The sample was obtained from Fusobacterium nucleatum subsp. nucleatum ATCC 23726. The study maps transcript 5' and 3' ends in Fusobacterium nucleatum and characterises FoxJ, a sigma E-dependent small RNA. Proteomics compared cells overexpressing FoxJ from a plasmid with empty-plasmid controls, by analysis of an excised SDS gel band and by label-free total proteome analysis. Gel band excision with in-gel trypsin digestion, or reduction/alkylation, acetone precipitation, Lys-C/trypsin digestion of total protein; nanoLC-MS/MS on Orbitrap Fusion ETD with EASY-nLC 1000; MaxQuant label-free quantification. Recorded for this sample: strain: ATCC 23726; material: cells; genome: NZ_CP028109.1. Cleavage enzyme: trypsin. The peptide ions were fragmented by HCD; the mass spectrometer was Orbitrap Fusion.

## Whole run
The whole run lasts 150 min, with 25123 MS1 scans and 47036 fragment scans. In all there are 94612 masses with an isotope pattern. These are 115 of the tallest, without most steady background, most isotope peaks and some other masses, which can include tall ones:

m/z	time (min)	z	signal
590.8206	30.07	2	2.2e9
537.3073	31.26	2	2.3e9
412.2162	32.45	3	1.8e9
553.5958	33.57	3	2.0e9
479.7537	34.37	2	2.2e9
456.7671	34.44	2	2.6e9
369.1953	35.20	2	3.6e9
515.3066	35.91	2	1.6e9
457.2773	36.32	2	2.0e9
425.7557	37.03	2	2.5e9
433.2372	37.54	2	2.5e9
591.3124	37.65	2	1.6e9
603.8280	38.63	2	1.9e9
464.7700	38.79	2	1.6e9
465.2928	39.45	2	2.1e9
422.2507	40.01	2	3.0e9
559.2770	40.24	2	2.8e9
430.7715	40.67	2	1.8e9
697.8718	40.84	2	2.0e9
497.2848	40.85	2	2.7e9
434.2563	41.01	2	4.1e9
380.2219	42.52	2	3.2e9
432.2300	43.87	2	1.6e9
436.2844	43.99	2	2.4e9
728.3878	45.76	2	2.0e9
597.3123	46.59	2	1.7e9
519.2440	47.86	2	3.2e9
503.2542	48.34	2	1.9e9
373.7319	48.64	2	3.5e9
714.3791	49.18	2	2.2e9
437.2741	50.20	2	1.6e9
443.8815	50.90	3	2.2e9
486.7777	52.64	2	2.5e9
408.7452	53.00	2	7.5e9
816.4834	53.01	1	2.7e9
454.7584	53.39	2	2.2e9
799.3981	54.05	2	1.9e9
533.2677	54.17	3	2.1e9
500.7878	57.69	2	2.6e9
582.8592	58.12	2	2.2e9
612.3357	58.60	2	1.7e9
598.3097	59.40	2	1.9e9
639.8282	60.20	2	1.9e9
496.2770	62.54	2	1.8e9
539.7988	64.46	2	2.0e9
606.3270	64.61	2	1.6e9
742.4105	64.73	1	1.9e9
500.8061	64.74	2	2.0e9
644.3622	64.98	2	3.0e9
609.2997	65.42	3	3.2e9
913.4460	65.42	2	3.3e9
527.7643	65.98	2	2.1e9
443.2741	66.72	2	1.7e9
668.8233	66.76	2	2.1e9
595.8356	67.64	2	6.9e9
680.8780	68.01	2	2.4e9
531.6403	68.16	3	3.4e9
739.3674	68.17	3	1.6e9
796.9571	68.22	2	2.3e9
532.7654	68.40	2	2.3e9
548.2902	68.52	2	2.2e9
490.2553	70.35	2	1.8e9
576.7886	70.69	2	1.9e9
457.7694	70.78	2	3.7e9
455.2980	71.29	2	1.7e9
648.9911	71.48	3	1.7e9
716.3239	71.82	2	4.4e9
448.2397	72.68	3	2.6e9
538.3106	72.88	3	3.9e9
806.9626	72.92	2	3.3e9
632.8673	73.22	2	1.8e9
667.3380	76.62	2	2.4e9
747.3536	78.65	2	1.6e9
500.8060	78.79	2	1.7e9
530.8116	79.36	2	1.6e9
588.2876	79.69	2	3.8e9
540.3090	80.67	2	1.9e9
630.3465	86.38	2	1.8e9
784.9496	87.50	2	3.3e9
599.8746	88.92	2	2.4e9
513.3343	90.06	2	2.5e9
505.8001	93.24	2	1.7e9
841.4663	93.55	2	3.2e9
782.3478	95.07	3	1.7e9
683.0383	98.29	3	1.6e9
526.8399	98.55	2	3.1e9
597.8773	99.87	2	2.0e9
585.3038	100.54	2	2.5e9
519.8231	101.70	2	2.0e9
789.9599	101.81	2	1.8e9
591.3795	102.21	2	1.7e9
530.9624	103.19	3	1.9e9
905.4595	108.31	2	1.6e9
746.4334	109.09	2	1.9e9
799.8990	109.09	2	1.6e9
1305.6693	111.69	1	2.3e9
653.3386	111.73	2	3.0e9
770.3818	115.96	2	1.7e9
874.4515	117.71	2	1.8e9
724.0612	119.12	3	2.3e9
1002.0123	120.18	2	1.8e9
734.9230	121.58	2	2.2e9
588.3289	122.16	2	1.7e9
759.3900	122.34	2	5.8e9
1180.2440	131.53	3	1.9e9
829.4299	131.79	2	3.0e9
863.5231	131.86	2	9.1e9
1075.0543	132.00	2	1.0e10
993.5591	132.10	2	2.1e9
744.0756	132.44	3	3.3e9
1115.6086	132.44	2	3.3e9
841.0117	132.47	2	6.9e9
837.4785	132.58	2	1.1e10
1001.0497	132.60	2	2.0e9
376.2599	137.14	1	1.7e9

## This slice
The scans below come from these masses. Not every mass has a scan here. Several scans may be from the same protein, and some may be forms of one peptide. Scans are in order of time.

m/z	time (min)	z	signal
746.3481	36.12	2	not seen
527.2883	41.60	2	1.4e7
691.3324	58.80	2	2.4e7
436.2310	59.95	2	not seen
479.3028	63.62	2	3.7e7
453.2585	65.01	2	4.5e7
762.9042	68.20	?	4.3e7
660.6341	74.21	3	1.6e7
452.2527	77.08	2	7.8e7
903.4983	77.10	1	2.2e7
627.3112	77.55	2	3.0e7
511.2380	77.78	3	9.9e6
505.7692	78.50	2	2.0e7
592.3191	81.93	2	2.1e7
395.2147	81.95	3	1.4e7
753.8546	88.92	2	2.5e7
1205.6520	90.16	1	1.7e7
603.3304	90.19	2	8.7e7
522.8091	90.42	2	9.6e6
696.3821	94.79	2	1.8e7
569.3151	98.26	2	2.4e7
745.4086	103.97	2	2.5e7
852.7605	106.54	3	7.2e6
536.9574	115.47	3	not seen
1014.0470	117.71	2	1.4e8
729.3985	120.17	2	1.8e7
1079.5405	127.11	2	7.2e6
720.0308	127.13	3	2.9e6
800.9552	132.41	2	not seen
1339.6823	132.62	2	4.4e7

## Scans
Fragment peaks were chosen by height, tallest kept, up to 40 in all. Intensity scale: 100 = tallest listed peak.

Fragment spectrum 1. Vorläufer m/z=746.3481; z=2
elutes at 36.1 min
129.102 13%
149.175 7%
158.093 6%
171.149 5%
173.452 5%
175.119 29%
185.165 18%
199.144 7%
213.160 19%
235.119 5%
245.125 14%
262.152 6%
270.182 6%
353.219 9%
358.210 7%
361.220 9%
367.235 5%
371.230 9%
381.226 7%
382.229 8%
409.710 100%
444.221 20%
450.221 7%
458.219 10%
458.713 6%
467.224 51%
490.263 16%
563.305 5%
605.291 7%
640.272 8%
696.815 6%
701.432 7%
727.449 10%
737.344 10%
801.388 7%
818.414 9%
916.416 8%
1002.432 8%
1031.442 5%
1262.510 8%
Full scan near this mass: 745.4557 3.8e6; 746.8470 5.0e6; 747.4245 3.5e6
Peptide: VLAC[Carbamidomethyl]DN[Deamidated]GRDEVSR - 99%
Annotated peaks: 409.710 y7 2+, 467.224 y8 2+, 175.119 y1, 213.160 b2, 185.165 a2, 490.263 y4, 245.125 y2-NH3, 737.344 precursor-H2O 2+, 458.219 y8-H2O 2+, 361.220 y3, 818.414 y7, 1262.510 y11-NH3, 916.416 y8-NH3, 640.272 y11 2+, 1002.432 b9, 605.291 y5, 801.388 y7-NH3, 696.815 y12 2+, 262.152 y2, 458.713 y8-NH3 2+, 158.093 y1-NH3, 1031.442 y9-NH3

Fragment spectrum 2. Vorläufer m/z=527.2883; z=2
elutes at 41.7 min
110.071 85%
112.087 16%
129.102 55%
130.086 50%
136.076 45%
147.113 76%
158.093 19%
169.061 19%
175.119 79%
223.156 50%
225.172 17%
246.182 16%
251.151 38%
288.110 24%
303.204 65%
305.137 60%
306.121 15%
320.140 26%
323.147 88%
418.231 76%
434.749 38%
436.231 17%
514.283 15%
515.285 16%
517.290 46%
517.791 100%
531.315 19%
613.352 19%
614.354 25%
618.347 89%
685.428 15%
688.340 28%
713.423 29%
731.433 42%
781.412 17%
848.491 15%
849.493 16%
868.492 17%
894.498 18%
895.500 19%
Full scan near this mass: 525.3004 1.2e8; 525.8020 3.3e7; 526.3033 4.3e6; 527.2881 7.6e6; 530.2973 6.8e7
Peptide: GQHISLN[Deamidated]GVK - 99%
Annotated peaks: 618.347 y6, 323.147 b3, 110.071 imm. H, 147.113 y1, 418.231 y4, 303.204 y3, 305.137 b3-H2O, 129.102 y1-H2O, 223.156 internal-HI-CO, 130.086 y1-NH3, 731.433 y7, 251.151 internal-HI, 434.749 y8 2+, 713.423 y7-H2O, 531.315 y5, 169.061 b2-NH3, 158.093 a2, 436.231 b4, 868.492 y8, 246.182 y2, 514.283 y5-NH3, 306.121 b3-NH3

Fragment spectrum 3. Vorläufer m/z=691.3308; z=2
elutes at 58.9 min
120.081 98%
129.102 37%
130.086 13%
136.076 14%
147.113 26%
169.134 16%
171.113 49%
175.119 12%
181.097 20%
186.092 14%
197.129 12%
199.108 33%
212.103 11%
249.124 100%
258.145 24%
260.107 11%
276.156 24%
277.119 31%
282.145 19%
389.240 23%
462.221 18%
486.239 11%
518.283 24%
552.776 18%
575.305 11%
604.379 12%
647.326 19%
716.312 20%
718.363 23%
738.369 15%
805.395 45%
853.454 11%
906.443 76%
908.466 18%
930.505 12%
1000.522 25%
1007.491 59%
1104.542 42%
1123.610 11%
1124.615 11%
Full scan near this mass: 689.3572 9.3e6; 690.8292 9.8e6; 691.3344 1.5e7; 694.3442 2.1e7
Peptide: ENTEGLYIGEEK - 95%
Annotated peaks: 129.102 y1-H2O, 147.113 y1, 276.156 y2, 258.145 y2-H2O, 908.466 y8, 462.221 y4, 738.369 y6, 136.076 imm. Y, 130.086 y1-NH3, 575.305 y5
Apparently also in the isolation window: FEPTTSAEELEK/2 at m/z 690.83, with 277.119 b2, 389.240 y3, 518.283 y4, 647.326 y5, 718.363 y6, 805.395 y7, 906.443 y8, 1007.491 y9, 1104.542 y10

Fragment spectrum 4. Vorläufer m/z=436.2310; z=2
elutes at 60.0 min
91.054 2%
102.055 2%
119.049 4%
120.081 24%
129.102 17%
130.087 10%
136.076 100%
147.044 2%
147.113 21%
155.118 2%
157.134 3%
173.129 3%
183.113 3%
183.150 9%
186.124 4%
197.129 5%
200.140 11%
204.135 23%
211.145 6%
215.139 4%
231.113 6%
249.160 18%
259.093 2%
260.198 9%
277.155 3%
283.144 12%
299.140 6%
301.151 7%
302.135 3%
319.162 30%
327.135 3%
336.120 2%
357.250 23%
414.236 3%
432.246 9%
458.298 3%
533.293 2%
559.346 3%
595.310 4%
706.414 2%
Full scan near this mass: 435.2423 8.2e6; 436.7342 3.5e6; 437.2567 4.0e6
Peptide: LYYLN[Deamidated]GK - 99%
Annotated peaks: 136.076 imm. Y, 319.162 y3, 204.135 y2, 147.113 y1, 249.160 a2, 129.102 y1-H2O, 130.087 y1-NH3, 432.246 y4, 301.151 y3-H2O, 299.140 internal-YY-CO, 595.310 y5, 186.124 y2-H2O, 414.236 y4-H2O, 277.155 b2, 327.135 internal-YY, 302.135 y3-NH3

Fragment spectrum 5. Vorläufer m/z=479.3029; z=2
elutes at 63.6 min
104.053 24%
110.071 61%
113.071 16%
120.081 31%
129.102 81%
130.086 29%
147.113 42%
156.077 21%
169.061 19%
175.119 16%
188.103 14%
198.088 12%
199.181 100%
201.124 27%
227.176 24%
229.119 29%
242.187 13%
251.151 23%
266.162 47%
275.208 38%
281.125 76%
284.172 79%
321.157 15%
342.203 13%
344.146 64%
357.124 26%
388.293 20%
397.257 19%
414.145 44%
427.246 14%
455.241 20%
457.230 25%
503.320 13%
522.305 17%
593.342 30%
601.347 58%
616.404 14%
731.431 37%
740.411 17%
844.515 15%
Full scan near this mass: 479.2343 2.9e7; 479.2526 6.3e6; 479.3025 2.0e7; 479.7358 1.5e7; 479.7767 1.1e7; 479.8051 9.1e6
Peptide: LLDIDIKK - 95%
Annotated peaks: 199.181 a2, 129.102 y1-H2O, 344.146 internal-DID, 147.113 y1, 275.208 y2, 731.431 y6, 130.086 y1-NH3, 457.230 internal-LDID, 227.176 b2, 388.293 y3, 844.515 y7, 616.404 y5, 342.203 b3, 503.320 y4

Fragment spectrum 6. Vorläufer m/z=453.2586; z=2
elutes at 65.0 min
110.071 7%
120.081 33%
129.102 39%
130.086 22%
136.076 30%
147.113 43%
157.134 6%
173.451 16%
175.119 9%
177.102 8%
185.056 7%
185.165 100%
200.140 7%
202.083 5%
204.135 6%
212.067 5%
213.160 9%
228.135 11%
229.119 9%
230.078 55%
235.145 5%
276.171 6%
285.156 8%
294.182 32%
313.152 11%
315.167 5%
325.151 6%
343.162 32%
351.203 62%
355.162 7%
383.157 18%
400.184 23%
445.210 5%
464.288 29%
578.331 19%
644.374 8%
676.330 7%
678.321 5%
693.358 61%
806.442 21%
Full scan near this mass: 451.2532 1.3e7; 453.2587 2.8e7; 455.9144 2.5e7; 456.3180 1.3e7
Peptide: VIDNLGFK - 99%
Annotated peaks: 185.165 a2, 351.203 y3, 693.358 y6, 230.078 internal-DN, 147.113 y1, 129.102 y1-H2O, 120.081 imm. F, 343.162 internal-IDN, 294.182 y2, 464.288 y4, 400.184 internal-DNLG, 130.086 y1-NH3, 806.442 y7, 578.331 y5, 228.135 internal-NL, 213.160 b2, 229.119 internal-ID, 285.156 internal-NLG, 676.330 y6-NH3, 200.140 internal-NL-CO, 276.171 y2-H2O, 202.083 internal-DN-CO

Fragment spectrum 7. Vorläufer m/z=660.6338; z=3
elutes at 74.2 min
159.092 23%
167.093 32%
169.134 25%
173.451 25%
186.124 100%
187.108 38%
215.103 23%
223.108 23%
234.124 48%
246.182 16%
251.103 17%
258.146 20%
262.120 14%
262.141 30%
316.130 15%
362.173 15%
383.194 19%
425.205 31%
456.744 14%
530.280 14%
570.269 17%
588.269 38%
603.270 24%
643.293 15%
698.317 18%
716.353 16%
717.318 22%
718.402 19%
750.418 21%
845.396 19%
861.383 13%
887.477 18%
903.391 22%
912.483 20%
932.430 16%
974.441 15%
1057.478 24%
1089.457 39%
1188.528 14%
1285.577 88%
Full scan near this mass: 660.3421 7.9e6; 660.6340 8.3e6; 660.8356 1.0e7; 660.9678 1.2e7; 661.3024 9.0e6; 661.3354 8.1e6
Peptide: GAYSMGKPVGEWEYYDK - 99%
Annotated peaks: 1285.577 y10, 1089.457 y8, 588.269 y4, 425.205 y3, 262.141 y2, 159.092 imm. W, 717.318 y5, 903.391 y6, 383.194 internal-PVGE, 698.317 internal-PVGEWE, 643.293 y10 2+, 1188.528 y9
Apparently also in the isolation window: DVFAHFSQIQK/2 at m/z 660.34, with 215.103 b2, 362.173 b3, 570.269 b5, 750.418 y6, 887.477 y7, 932.430 b8

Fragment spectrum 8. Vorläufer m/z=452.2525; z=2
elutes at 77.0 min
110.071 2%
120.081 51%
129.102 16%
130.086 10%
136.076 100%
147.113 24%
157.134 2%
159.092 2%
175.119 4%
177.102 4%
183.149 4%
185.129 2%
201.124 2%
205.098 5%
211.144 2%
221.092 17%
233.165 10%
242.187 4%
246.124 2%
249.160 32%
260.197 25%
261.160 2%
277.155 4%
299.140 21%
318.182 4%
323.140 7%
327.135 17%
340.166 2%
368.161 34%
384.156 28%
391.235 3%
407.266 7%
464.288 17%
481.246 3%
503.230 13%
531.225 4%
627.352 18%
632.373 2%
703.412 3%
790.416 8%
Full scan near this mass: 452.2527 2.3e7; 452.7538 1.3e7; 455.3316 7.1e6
Peptide: IYYGFIK - 99%
Annotated peaks: 136.076 imm. Y, 120.081 imm. F, 368.161 internal-YGF, 249.160 a2, 384.156 internal-YYG, 260.197 y2, 147.113 y1, 299.140 internal-YY-CO, 627.352 y5, 464.288 y4, 221.092 internal-YG, 327.135 internal-YY, 129.102 y1-H2O, 130.086 y1-NH3, 233.165 internal-FI-CO, 790.416 y6, 407.266 y3, 205.098 internal-GF, 177.102 internal-GF-CO, 242.187 y2-H2O, 277.155 b2, 531.225 internal-YYGF, 318.182 internal-GFI, 481.246 internal-YGFI, 261.160 internal-FI

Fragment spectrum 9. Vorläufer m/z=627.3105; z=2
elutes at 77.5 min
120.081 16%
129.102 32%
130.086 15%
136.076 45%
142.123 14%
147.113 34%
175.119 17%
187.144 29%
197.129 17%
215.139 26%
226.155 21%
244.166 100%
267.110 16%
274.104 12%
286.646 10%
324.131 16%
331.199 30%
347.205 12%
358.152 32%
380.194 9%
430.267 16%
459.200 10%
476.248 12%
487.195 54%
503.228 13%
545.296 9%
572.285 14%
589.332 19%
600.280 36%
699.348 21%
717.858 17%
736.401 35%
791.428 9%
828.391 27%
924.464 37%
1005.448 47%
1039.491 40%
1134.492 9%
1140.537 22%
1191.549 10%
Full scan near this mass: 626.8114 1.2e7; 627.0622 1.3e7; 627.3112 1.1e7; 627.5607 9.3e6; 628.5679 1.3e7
Peptide: ITDGMFLETAR - 90%
Annotated peaks: 1039.491 y9, 924.464 y8, 736.401 y6, 187.144 a2, 215.139 b2, 1140.537 y10, 589.332 y5, 175.119 y1, 197.129 b2-H2O, 120.081 imm. F, 476.248 y4, 347.205 y3, 274.104 internal-TDG

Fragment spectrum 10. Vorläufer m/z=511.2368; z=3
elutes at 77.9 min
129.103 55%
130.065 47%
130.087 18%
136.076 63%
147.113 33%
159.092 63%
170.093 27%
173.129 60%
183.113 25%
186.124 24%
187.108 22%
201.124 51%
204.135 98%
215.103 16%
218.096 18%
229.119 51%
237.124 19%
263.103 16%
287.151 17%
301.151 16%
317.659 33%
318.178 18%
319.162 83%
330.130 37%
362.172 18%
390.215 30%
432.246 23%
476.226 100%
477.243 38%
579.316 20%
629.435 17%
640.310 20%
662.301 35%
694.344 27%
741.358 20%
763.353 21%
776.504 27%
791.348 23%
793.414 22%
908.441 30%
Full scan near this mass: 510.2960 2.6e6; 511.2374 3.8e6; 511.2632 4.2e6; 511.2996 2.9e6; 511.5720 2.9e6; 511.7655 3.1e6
Peptide: FRGDWETYSWGK - 99%
Annotated peaks: 476.226 b4, 204.135 y2, 159.092 imm. W, 136.076 imm. Y, 129.103 y1-H2O, 477.243 y4, 662.301 b5, 147.113 y1, 390.215 y3, 186.124 y2-H2O, 791.348 b6, 187.108 y2-NH3, 763.353 a6, 741.358 y6, 640.310 y5, 130.087 y1-NH3, 287.151 b2-NH3

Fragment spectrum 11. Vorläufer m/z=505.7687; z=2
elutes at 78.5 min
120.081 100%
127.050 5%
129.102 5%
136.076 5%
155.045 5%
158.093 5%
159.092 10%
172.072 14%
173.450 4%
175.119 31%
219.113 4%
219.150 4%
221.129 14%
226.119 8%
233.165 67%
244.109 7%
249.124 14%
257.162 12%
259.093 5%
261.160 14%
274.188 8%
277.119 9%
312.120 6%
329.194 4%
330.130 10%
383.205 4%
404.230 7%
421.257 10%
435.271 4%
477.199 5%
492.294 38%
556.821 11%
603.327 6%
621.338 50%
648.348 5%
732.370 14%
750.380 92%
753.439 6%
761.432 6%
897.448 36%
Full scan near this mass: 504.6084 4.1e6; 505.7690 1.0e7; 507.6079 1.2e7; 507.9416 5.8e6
Peptide: LFEEAFVR - 90%
Annotated peaks: 120.081 imm. F, 750.380 y6, 233.165 a2, 621.338 y5, 492.294 y4, 897.448 y7, 175.119 y1, 732.370 y6-H2O, 261.160 b2, 249.124 internal-FE-CO, 257.162 y2-NH3, 421.257 y3, 330.130 internal-EEA, 277.119 internal-FE, 274.188 y2, 404.230 y3-NH3, 312.120 internal-EEA-H2O, 603.327 y5-H2O, 259.093 internal-EE, 477.199 internal-FEEA, 158.093 y1-NH3, 219.113 internal-AF

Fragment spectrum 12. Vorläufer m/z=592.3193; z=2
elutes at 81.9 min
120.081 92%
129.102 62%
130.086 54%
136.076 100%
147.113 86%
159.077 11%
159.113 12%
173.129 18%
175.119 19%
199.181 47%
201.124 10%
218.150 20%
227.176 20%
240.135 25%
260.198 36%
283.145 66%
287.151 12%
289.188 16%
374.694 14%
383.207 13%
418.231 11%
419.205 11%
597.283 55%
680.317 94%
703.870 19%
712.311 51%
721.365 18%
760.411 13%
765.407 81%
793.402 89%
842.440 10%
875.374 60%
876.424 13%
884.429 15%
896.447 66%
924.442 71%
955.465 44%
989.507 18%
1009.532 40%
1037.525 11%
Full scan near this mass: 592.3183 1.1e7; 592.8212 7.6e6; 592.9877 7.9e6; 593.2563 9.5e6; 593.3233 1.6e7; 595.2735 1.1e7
Peptide: FRDFNLMLK - 99%
Annotated peaks: 680.317 b5, 120.081 imm. F, 793.402 b6, 147.113 y1, 765.407 a6, 924.442 b7, 896.447 a7, 129.102 y1-H2O, 130.086 y1-NH3, 1009.532 a8, 260.198 y2, 287.151 b2-NH3, 419.205 b3, 1037.525 b8

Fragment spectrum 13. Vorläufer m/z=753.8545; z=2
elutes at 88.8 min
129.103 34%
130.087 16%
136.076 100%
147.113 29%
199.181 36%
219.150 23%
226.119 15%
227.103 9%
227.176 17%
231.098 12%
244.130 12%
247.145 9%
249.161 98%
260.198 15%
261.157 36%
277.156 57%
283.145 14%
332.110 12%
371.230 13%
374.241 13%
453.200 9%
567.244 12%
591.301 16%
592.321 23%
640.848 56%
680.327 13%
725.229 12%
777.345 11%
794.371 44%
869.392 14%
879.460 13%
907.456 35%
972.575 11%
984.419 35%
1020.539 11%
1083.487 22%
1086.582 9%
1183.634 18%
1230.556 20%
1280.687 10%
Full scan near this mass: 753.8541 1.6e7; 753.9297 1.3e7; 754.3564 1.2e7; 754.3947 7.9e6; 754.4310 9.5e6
Peptide: LYFVDDYSDEIK - 99%
Annotated peaks: 136.076 imm. Y, 249.161 a2, 277.156 b2, 984.419 y8, 129.103 y1-H2O, 147.113 y1, 219.150 internal-FV-CO, 1083.487 y9, 1230.556 y10, 591.301 y5, 130.087 y1-NH3, 260.198 y2, 869.392 y7, 371.230 y3-H2O, 332.110 internal-SDE, 247.145 internal-FV

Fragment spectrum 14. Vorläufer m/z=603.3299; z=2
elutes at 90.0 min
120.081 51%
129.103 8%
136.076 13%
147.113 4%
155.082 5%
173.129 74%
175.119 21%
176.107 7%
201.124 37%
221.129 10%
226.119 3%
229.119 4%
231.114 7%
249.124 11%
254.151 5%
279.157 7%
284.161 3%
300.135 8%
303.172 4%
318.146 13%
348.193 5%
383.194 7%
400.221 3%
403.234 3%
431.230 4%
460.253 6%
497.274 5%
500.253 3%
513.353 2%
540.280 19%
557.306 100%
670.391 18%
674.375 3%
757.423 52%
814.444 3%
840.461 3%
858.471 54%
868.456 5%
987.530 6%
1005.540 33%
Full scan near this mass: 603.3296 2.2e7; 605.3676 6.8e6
Peptide: SLFTSLPGVER - 99%
Annotated peaks: 557.306 y5, 173.129 a2, 858.471 y8, 757.423 y7, 120.081 imm. F, 201.124 b2, 1005.540 y9, 175.119 y1, 540.280 y5-NH3, 670.391 y6, 249.124 internal-FT, 221.129 internal-FT-CO, 231.114 internal-FT-H2O, 383.194 internal-PGVE, 279.157 y5 2+, 987.530 y9-H2O, 460.253 y4, 254.151 internal-PGV, 348.193 b3, 155.082 internal-PG, 229.119 internal-VE, 431.230 b4-H2O, 403.234 y3, 840.461 y8-H2O

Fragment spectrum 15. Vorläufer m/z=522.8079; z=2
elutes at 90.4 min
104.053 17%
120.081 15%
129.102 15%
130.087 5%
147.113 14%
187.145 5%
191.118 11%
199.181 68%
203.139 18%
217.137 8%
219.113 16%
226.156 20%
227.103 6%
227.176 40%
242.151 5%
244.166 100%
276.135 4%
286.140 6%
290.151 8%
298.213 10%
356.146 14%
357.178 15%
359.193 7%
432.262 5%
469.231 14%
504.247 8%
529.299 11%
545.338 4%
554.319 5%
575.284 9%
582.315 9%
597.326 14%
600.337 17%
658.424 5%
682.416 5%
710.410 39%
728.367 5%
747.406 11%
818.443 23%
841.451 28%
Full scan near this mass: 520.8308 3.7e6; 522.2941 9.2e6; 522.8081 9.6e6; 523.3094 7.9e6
Peptide: LLAFAGLDPK - 99%
Annotated peaks: 244.166 y2, 199.181 a2, 227.176 b2, 818.443 y8, 226.156 y2-H2O, 600.337 y6, 219.113 internal-AF, 129.102 y1-H2O, 357.178 internal-AGLD, 120.081 imm. F, 147.113 y1, 529.299 y5, 191.118 internal-AF-CO, 747.406 y7, 298.213 b3, 290.151 internal-AFA, 359.193 y3, 286.140 internal-GLD, 130.087 y1-NH3, 242.151 internal-AGL, 276.135 internal-FAG

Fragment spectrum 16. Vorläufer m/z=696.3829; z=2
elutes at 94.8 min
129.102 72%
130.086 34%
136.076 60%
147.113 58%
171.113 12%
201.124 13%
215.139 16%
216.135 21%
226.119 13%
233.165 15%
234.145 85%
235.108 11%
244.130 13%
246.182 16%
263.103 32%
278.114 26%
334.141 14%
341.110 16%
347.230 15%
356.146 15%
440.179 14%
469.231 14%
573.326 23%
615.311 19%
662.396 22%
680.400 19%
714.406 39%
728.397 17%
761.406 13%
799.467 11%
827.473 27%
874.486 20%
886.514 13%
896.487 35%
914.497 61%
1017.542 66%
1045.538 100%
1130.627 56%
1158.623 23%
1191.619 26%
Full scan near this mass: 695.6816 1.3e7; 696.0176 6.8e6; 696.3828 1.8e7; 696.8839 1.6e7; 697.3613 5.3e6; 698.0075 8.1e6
Peptide: LTERDIVSMISK - 50% or LTERDLVSMISK - 50%
I/L variants: identical fragment masses.
Annotated peaks for the leading candidate: 1045.538 b9, 234.145 y2, 129.102 y1-H2O, 1017.542 a9, 914.497 b8, 147.113 y1, 1130.627 a10, 896.487 b8-H2O, 130.086 y1-NH3, 1158.623 b10, 216.135 y2-H2O, 615.311 b5, 728.397 b6, 215.139 b2, 347.230 y3, 201.124 internal-IS

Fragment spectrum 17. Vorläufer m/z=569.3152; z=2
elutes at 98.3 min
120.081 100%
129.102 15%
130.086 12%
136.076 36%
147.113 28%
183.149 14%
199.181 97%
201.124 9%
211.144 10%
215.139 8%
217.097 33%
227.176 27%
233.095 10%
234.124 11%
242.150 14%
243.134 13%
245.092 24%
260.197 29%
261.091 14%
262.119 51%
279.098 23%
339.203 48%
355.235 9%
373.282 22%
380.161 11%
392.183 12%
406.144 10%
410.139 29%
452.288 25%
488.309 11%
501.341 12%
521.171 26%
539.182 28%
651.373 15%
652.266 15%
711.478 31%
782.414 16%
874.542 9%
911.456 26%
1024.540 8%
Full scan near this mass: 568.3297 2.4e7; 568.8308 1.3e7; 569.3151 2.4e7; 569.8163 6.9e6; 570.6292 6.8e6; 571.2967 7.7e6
Peptide: LLEMYDIIK - 50% or ILEMYDIIK - 50%
I/L variants: identical fragment masses.
Annotated peaks for the leading candidate: 199.181 a2, 136.076 imm. Y, 260.197 y2, 410.139 internal-MYD, 147.113 y1, 539.182 internal-EMYD, 227.176 b2, 911.456 y7, 373.282 y3, 782.414 y6, 651.373 y5, 129.102 y1-H2O, 130.086 y1-NH3, 392.183 internal-YDI, 488.309 y4, 1024.540 y8

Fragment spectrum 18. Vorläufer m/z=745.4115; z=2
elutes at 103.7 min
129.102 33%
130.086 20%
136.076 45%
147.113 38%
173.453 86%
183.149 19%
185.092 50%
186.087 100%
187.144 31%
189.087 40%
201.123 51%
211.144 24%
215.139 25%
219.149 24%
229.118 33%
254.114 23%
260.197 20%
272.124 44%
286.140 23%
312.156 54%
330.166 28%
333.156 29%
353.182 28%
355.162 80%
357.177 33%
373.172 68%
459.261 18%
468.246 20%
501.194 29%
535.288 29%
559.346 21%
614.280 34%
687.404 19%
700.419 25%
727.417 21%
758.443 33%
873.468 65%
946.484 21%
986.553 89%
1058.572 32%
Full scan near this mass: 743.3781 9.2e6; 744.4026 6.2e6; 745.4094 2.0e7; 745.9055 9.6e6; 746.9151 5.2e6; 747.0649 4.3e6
Peptide: STTTILDAANELIK - 99%
Annotated peaks: 986.553 y9, 373.172 b4-H2O, 873.468 y8, 272.124 b3-H2O, 189.087 b2, 147.113 y1, 129.102 y1-H2O, 758.443 y7, 357.177 internal-NEL, 260.197 y2, 130.086 y1-NH3, 687.404 y6

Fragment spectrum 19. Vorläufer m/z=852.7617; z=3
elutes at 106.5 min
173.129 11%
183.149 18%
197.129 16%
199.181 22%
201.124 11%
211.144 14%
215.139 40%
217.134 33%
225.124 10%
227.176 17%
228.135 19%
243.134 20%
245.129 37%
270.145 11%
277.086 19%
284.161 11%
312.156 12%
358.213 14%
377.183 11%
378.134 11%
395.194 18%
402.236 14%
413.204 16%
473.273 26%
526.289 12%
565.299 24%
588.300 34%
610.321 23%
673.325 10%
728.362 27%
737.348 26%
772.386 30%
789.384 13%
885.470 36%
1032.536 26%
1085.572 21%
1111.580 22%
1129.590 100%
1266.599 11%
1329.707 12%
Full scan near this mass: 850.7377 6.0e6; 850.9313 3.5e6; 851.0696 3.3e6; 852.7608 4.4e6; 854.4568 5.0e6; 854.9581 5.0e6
Peptide: VEDLVGDIAKAC[Carbamidomethyl]TISTFHSFGMR via the M+2 peak - 20% or VEELVGDVAKAC[Carbamidomethyl]TISTFHSFGMR via the M+2 peak - 15% or anything else - 65%
The fragments do not clearly separate these candidates.
Annotated peaks for the leading candidate: 1111.580 b11, 201.124 a2, 1266.599 y11-NH3

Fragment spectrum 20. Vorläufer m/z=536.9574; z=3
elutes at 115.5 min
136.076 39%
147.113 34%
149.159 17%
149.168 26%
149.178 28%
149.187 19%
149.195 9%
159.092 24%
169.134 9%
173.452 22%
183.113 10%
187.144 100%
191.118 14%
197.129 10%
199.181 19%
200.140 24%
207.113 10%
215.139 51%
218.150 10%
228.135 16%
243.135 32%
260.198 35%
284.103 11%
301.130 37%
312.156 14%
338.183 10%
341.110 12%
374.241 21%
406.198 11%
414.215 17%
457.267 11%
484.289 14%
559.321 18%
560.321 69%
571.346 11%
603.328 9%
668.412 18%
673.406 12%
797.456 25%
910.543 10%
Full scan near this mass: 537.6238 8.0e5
Peptide: ENDLNLLEALSHIK - 90%
Annotated peaks: 260.198 y2, 147.113 y1, 797.456 y7, 668.412 y6, 484.289 y4, 341.110 b3-H2O, 338.183 internal-LSH, 910.543 y8

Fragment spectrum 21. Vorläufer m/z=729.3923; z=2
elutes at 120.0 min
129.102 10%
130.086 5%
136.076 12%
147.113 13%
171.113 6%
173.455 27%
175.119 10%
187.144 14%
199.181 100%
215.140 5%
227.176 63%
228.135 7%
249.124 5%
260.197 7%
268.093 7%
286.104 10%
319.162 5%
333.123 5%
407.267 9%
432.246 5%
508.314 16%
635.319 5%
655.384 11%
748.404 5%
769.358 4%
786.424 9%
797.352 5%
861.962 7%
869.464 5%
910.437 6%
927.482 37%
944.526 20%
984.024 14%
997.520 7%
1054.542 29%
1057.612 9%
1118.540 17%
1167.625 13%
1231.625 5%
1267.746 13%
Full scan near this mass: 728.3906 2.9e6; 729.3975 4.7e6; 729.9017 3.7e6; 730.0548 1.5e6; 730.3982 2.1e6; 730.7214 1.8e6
Peptide: ILIGGAM[Oxidation]MFTFLK - 90%
Annotated peaks: 199.181 a2, 227.176 b2, 1054.542 y10-CH4SO, 1118.540 y10, 508.314 y4, 147.113 y1, 1167.625 y11-CH4SO, 655.384 y5, 129.102 y1-H2O, 786.424 y6, 407.267 y3, 260.197 y2, 228.135 internal-IGG, 997.520 y9-CH4SO, 171.113 internal-IG, 333.123 internal-GGAM[Oxidation], 1231.625 y11, 249.124 internal-FT, 130.086 y1-NH3, 869.464 y7-CH4SO

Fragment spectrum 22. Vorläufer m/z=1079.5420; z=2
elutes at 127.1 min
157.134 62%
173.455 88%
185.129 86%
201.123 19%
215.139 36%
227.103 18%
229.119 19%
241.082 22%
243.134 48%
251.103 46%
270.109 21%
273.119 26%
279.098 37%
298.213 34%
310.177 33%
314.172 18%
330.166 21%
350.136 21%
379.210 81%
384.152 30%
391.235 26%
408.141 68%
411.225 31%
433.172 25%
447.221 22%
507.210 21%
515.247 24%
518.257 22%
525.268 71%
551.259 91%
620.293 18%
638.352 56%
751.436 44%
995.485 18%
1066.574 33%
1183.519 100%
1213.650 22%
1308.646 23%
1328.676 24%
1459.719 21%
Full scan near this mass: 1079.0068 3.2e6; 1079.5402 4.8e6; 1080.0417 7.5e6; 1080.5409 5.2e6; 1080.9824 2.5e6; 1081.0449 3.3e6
Peptide: ALLESNAMDFSDILLNTYK - 99%
Annotated peaks: 185.129 b2, 525.268 y4, 157.134 a2, 638.352 y5, 751.436 y6, 298.213 b3, 310.177 y2, 1066.574 y9, 411.225 y3, 273.119 internal-SNA, 1328.676 y11, 1213.650 y10, 1459.719 y12, 330.166 internal-LES, 350.136 internal-DFS

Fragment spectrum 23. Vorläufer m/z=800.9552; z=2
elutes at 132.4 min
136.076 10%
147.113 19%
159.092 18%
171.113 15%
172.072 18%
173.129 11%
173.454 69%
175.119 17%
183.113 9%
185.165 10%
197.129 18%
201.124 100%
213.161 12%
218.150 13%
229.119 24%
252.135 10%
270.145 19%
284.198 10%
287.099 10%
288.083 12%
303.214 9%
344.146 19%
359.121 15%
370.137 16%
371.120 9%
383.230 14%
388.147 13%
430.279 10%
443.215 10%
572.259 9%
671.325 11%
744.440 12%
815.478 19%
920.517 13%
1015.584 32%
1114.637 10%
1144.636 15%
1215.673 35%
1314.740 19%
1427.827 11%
Peptide: ANPTALILSSIEMLK - 40% or anything else - 60%
Annotated peaks: 1015.584 y9-H2O, 147.113 y1, 920.517 y8

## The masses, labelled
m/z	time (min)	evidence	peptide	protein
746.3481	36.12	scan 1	VLAC[Carbamidomethyl]DN[Deamidated]GRDEVSR	pcrA
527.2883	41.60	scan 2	GQHISLN[Deamidated]GVK	pcrA
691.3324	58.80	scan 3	ENTEGLYIGEEK	icd
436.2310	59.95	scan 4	LYYLN[Deamidated]GK	MORN repeat protein (D5RAK9)
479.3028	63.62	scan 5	LLDIDIKK	pcrA
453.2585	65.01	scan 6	VIDNLGFK	pcrA
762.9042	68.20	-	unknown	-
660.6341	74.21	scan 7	GAYSMGKPVGEWEYYDK	MORN repeat protein (D5RAK9)
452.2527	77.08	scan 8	IYYGFIK	HutD-family protein (D5RFQ2)
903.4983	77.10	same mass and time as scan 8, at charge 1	IYYGFIK	HutD-family protein (D5RFQ2)
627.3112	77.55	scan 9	ITDGMFLETAR	icd
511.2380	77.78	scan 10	FRGDWETYSWGK	HutD-family protein (D5RFQ2)
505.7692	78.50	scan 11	LFEEAFVR	Putative NADH oxidase (D5RBM7)
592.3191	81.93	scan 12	FRDFNLMLK	HutD-family protein (D5RFQ2)
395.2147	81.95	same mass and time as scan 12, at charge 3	FRDFNLMLK	HutD-family protein (D5RFQ2)
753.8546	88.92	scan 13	LYFVDDYSDEIK	pcrA
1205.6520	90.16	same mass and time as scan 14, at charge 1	SLFTSLPGVER	HutD-family protein (D5RFQ2)
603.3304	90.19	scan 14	SLFTSLPGVER	HutD-family protein (D5RFQ2)
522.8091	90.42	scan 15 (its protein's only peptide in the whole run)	LLAFAGLDPK	Transposase (D5RFJ4) (rests on one peptide)
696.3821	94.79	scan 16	LTERDIVSMISK (I or L uncertain)	pcrA
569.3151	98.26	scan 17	LLEMYDIIK (I or L uncertain)	pcrA
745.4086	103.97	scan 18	STTTILDAANELIK	pcrA
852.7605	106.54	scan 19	VEDLVGDIAKAC[Carbamidomethyl]TISTFHSFGMR via the M+2 peak (only a guess)	-
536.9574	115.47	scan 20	ENDLNLLEALSHIK	pcrA (or a close relative)
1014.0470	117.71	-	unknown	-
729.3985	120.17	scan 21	ILIGGAM[Oxidation]MFTFLK	pgk
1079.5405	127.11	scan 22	ALLESNAMDFSDILLNTYK	pcrA
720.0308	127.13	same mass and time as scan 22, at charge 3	ALLESNAMDFSDILLNTYK	pcrA
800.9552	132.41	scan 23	ANPTALILSSIEMLK (only a guess)	icd, if the peptide is right
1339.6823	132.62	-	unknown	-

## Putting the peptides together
- Scans 1, 2, 5, 6, 13, 16, 17, 18, 20 and 22: 10 peptides of DNA 3'-5' helicase (pcrA, D5RAK1). These scans cover residues 130-151, 179-197, 283-296, 318-330, 430-443, 456-464, 634-641, 644-655 and 685-692 of its 739 residues. 1 of the peptides could also come from a close relative.
- Scans 3 and 9: 2 peptides of Putative isocitrate dehydrogenase, NAD-dependent (icd, D5RBR5). These scans cover residues 117-128 and 178-188 of its 333 residues. Scan 23 may belong here too.
- Scans 4 and 7: 2 peptides of MORN repeat protein (HMPREF0397_0244, D5RAK9). These scans cover residues 57-63 and 129-145 of its 156 residues.
- Scans 8, 10, 12 and 14: 4 peptides of HutD-family protein (HMPREF0397_2037, D5RFQ2). These scans cover residues 52-62, 91-111 and 175-181 of its 184 residues.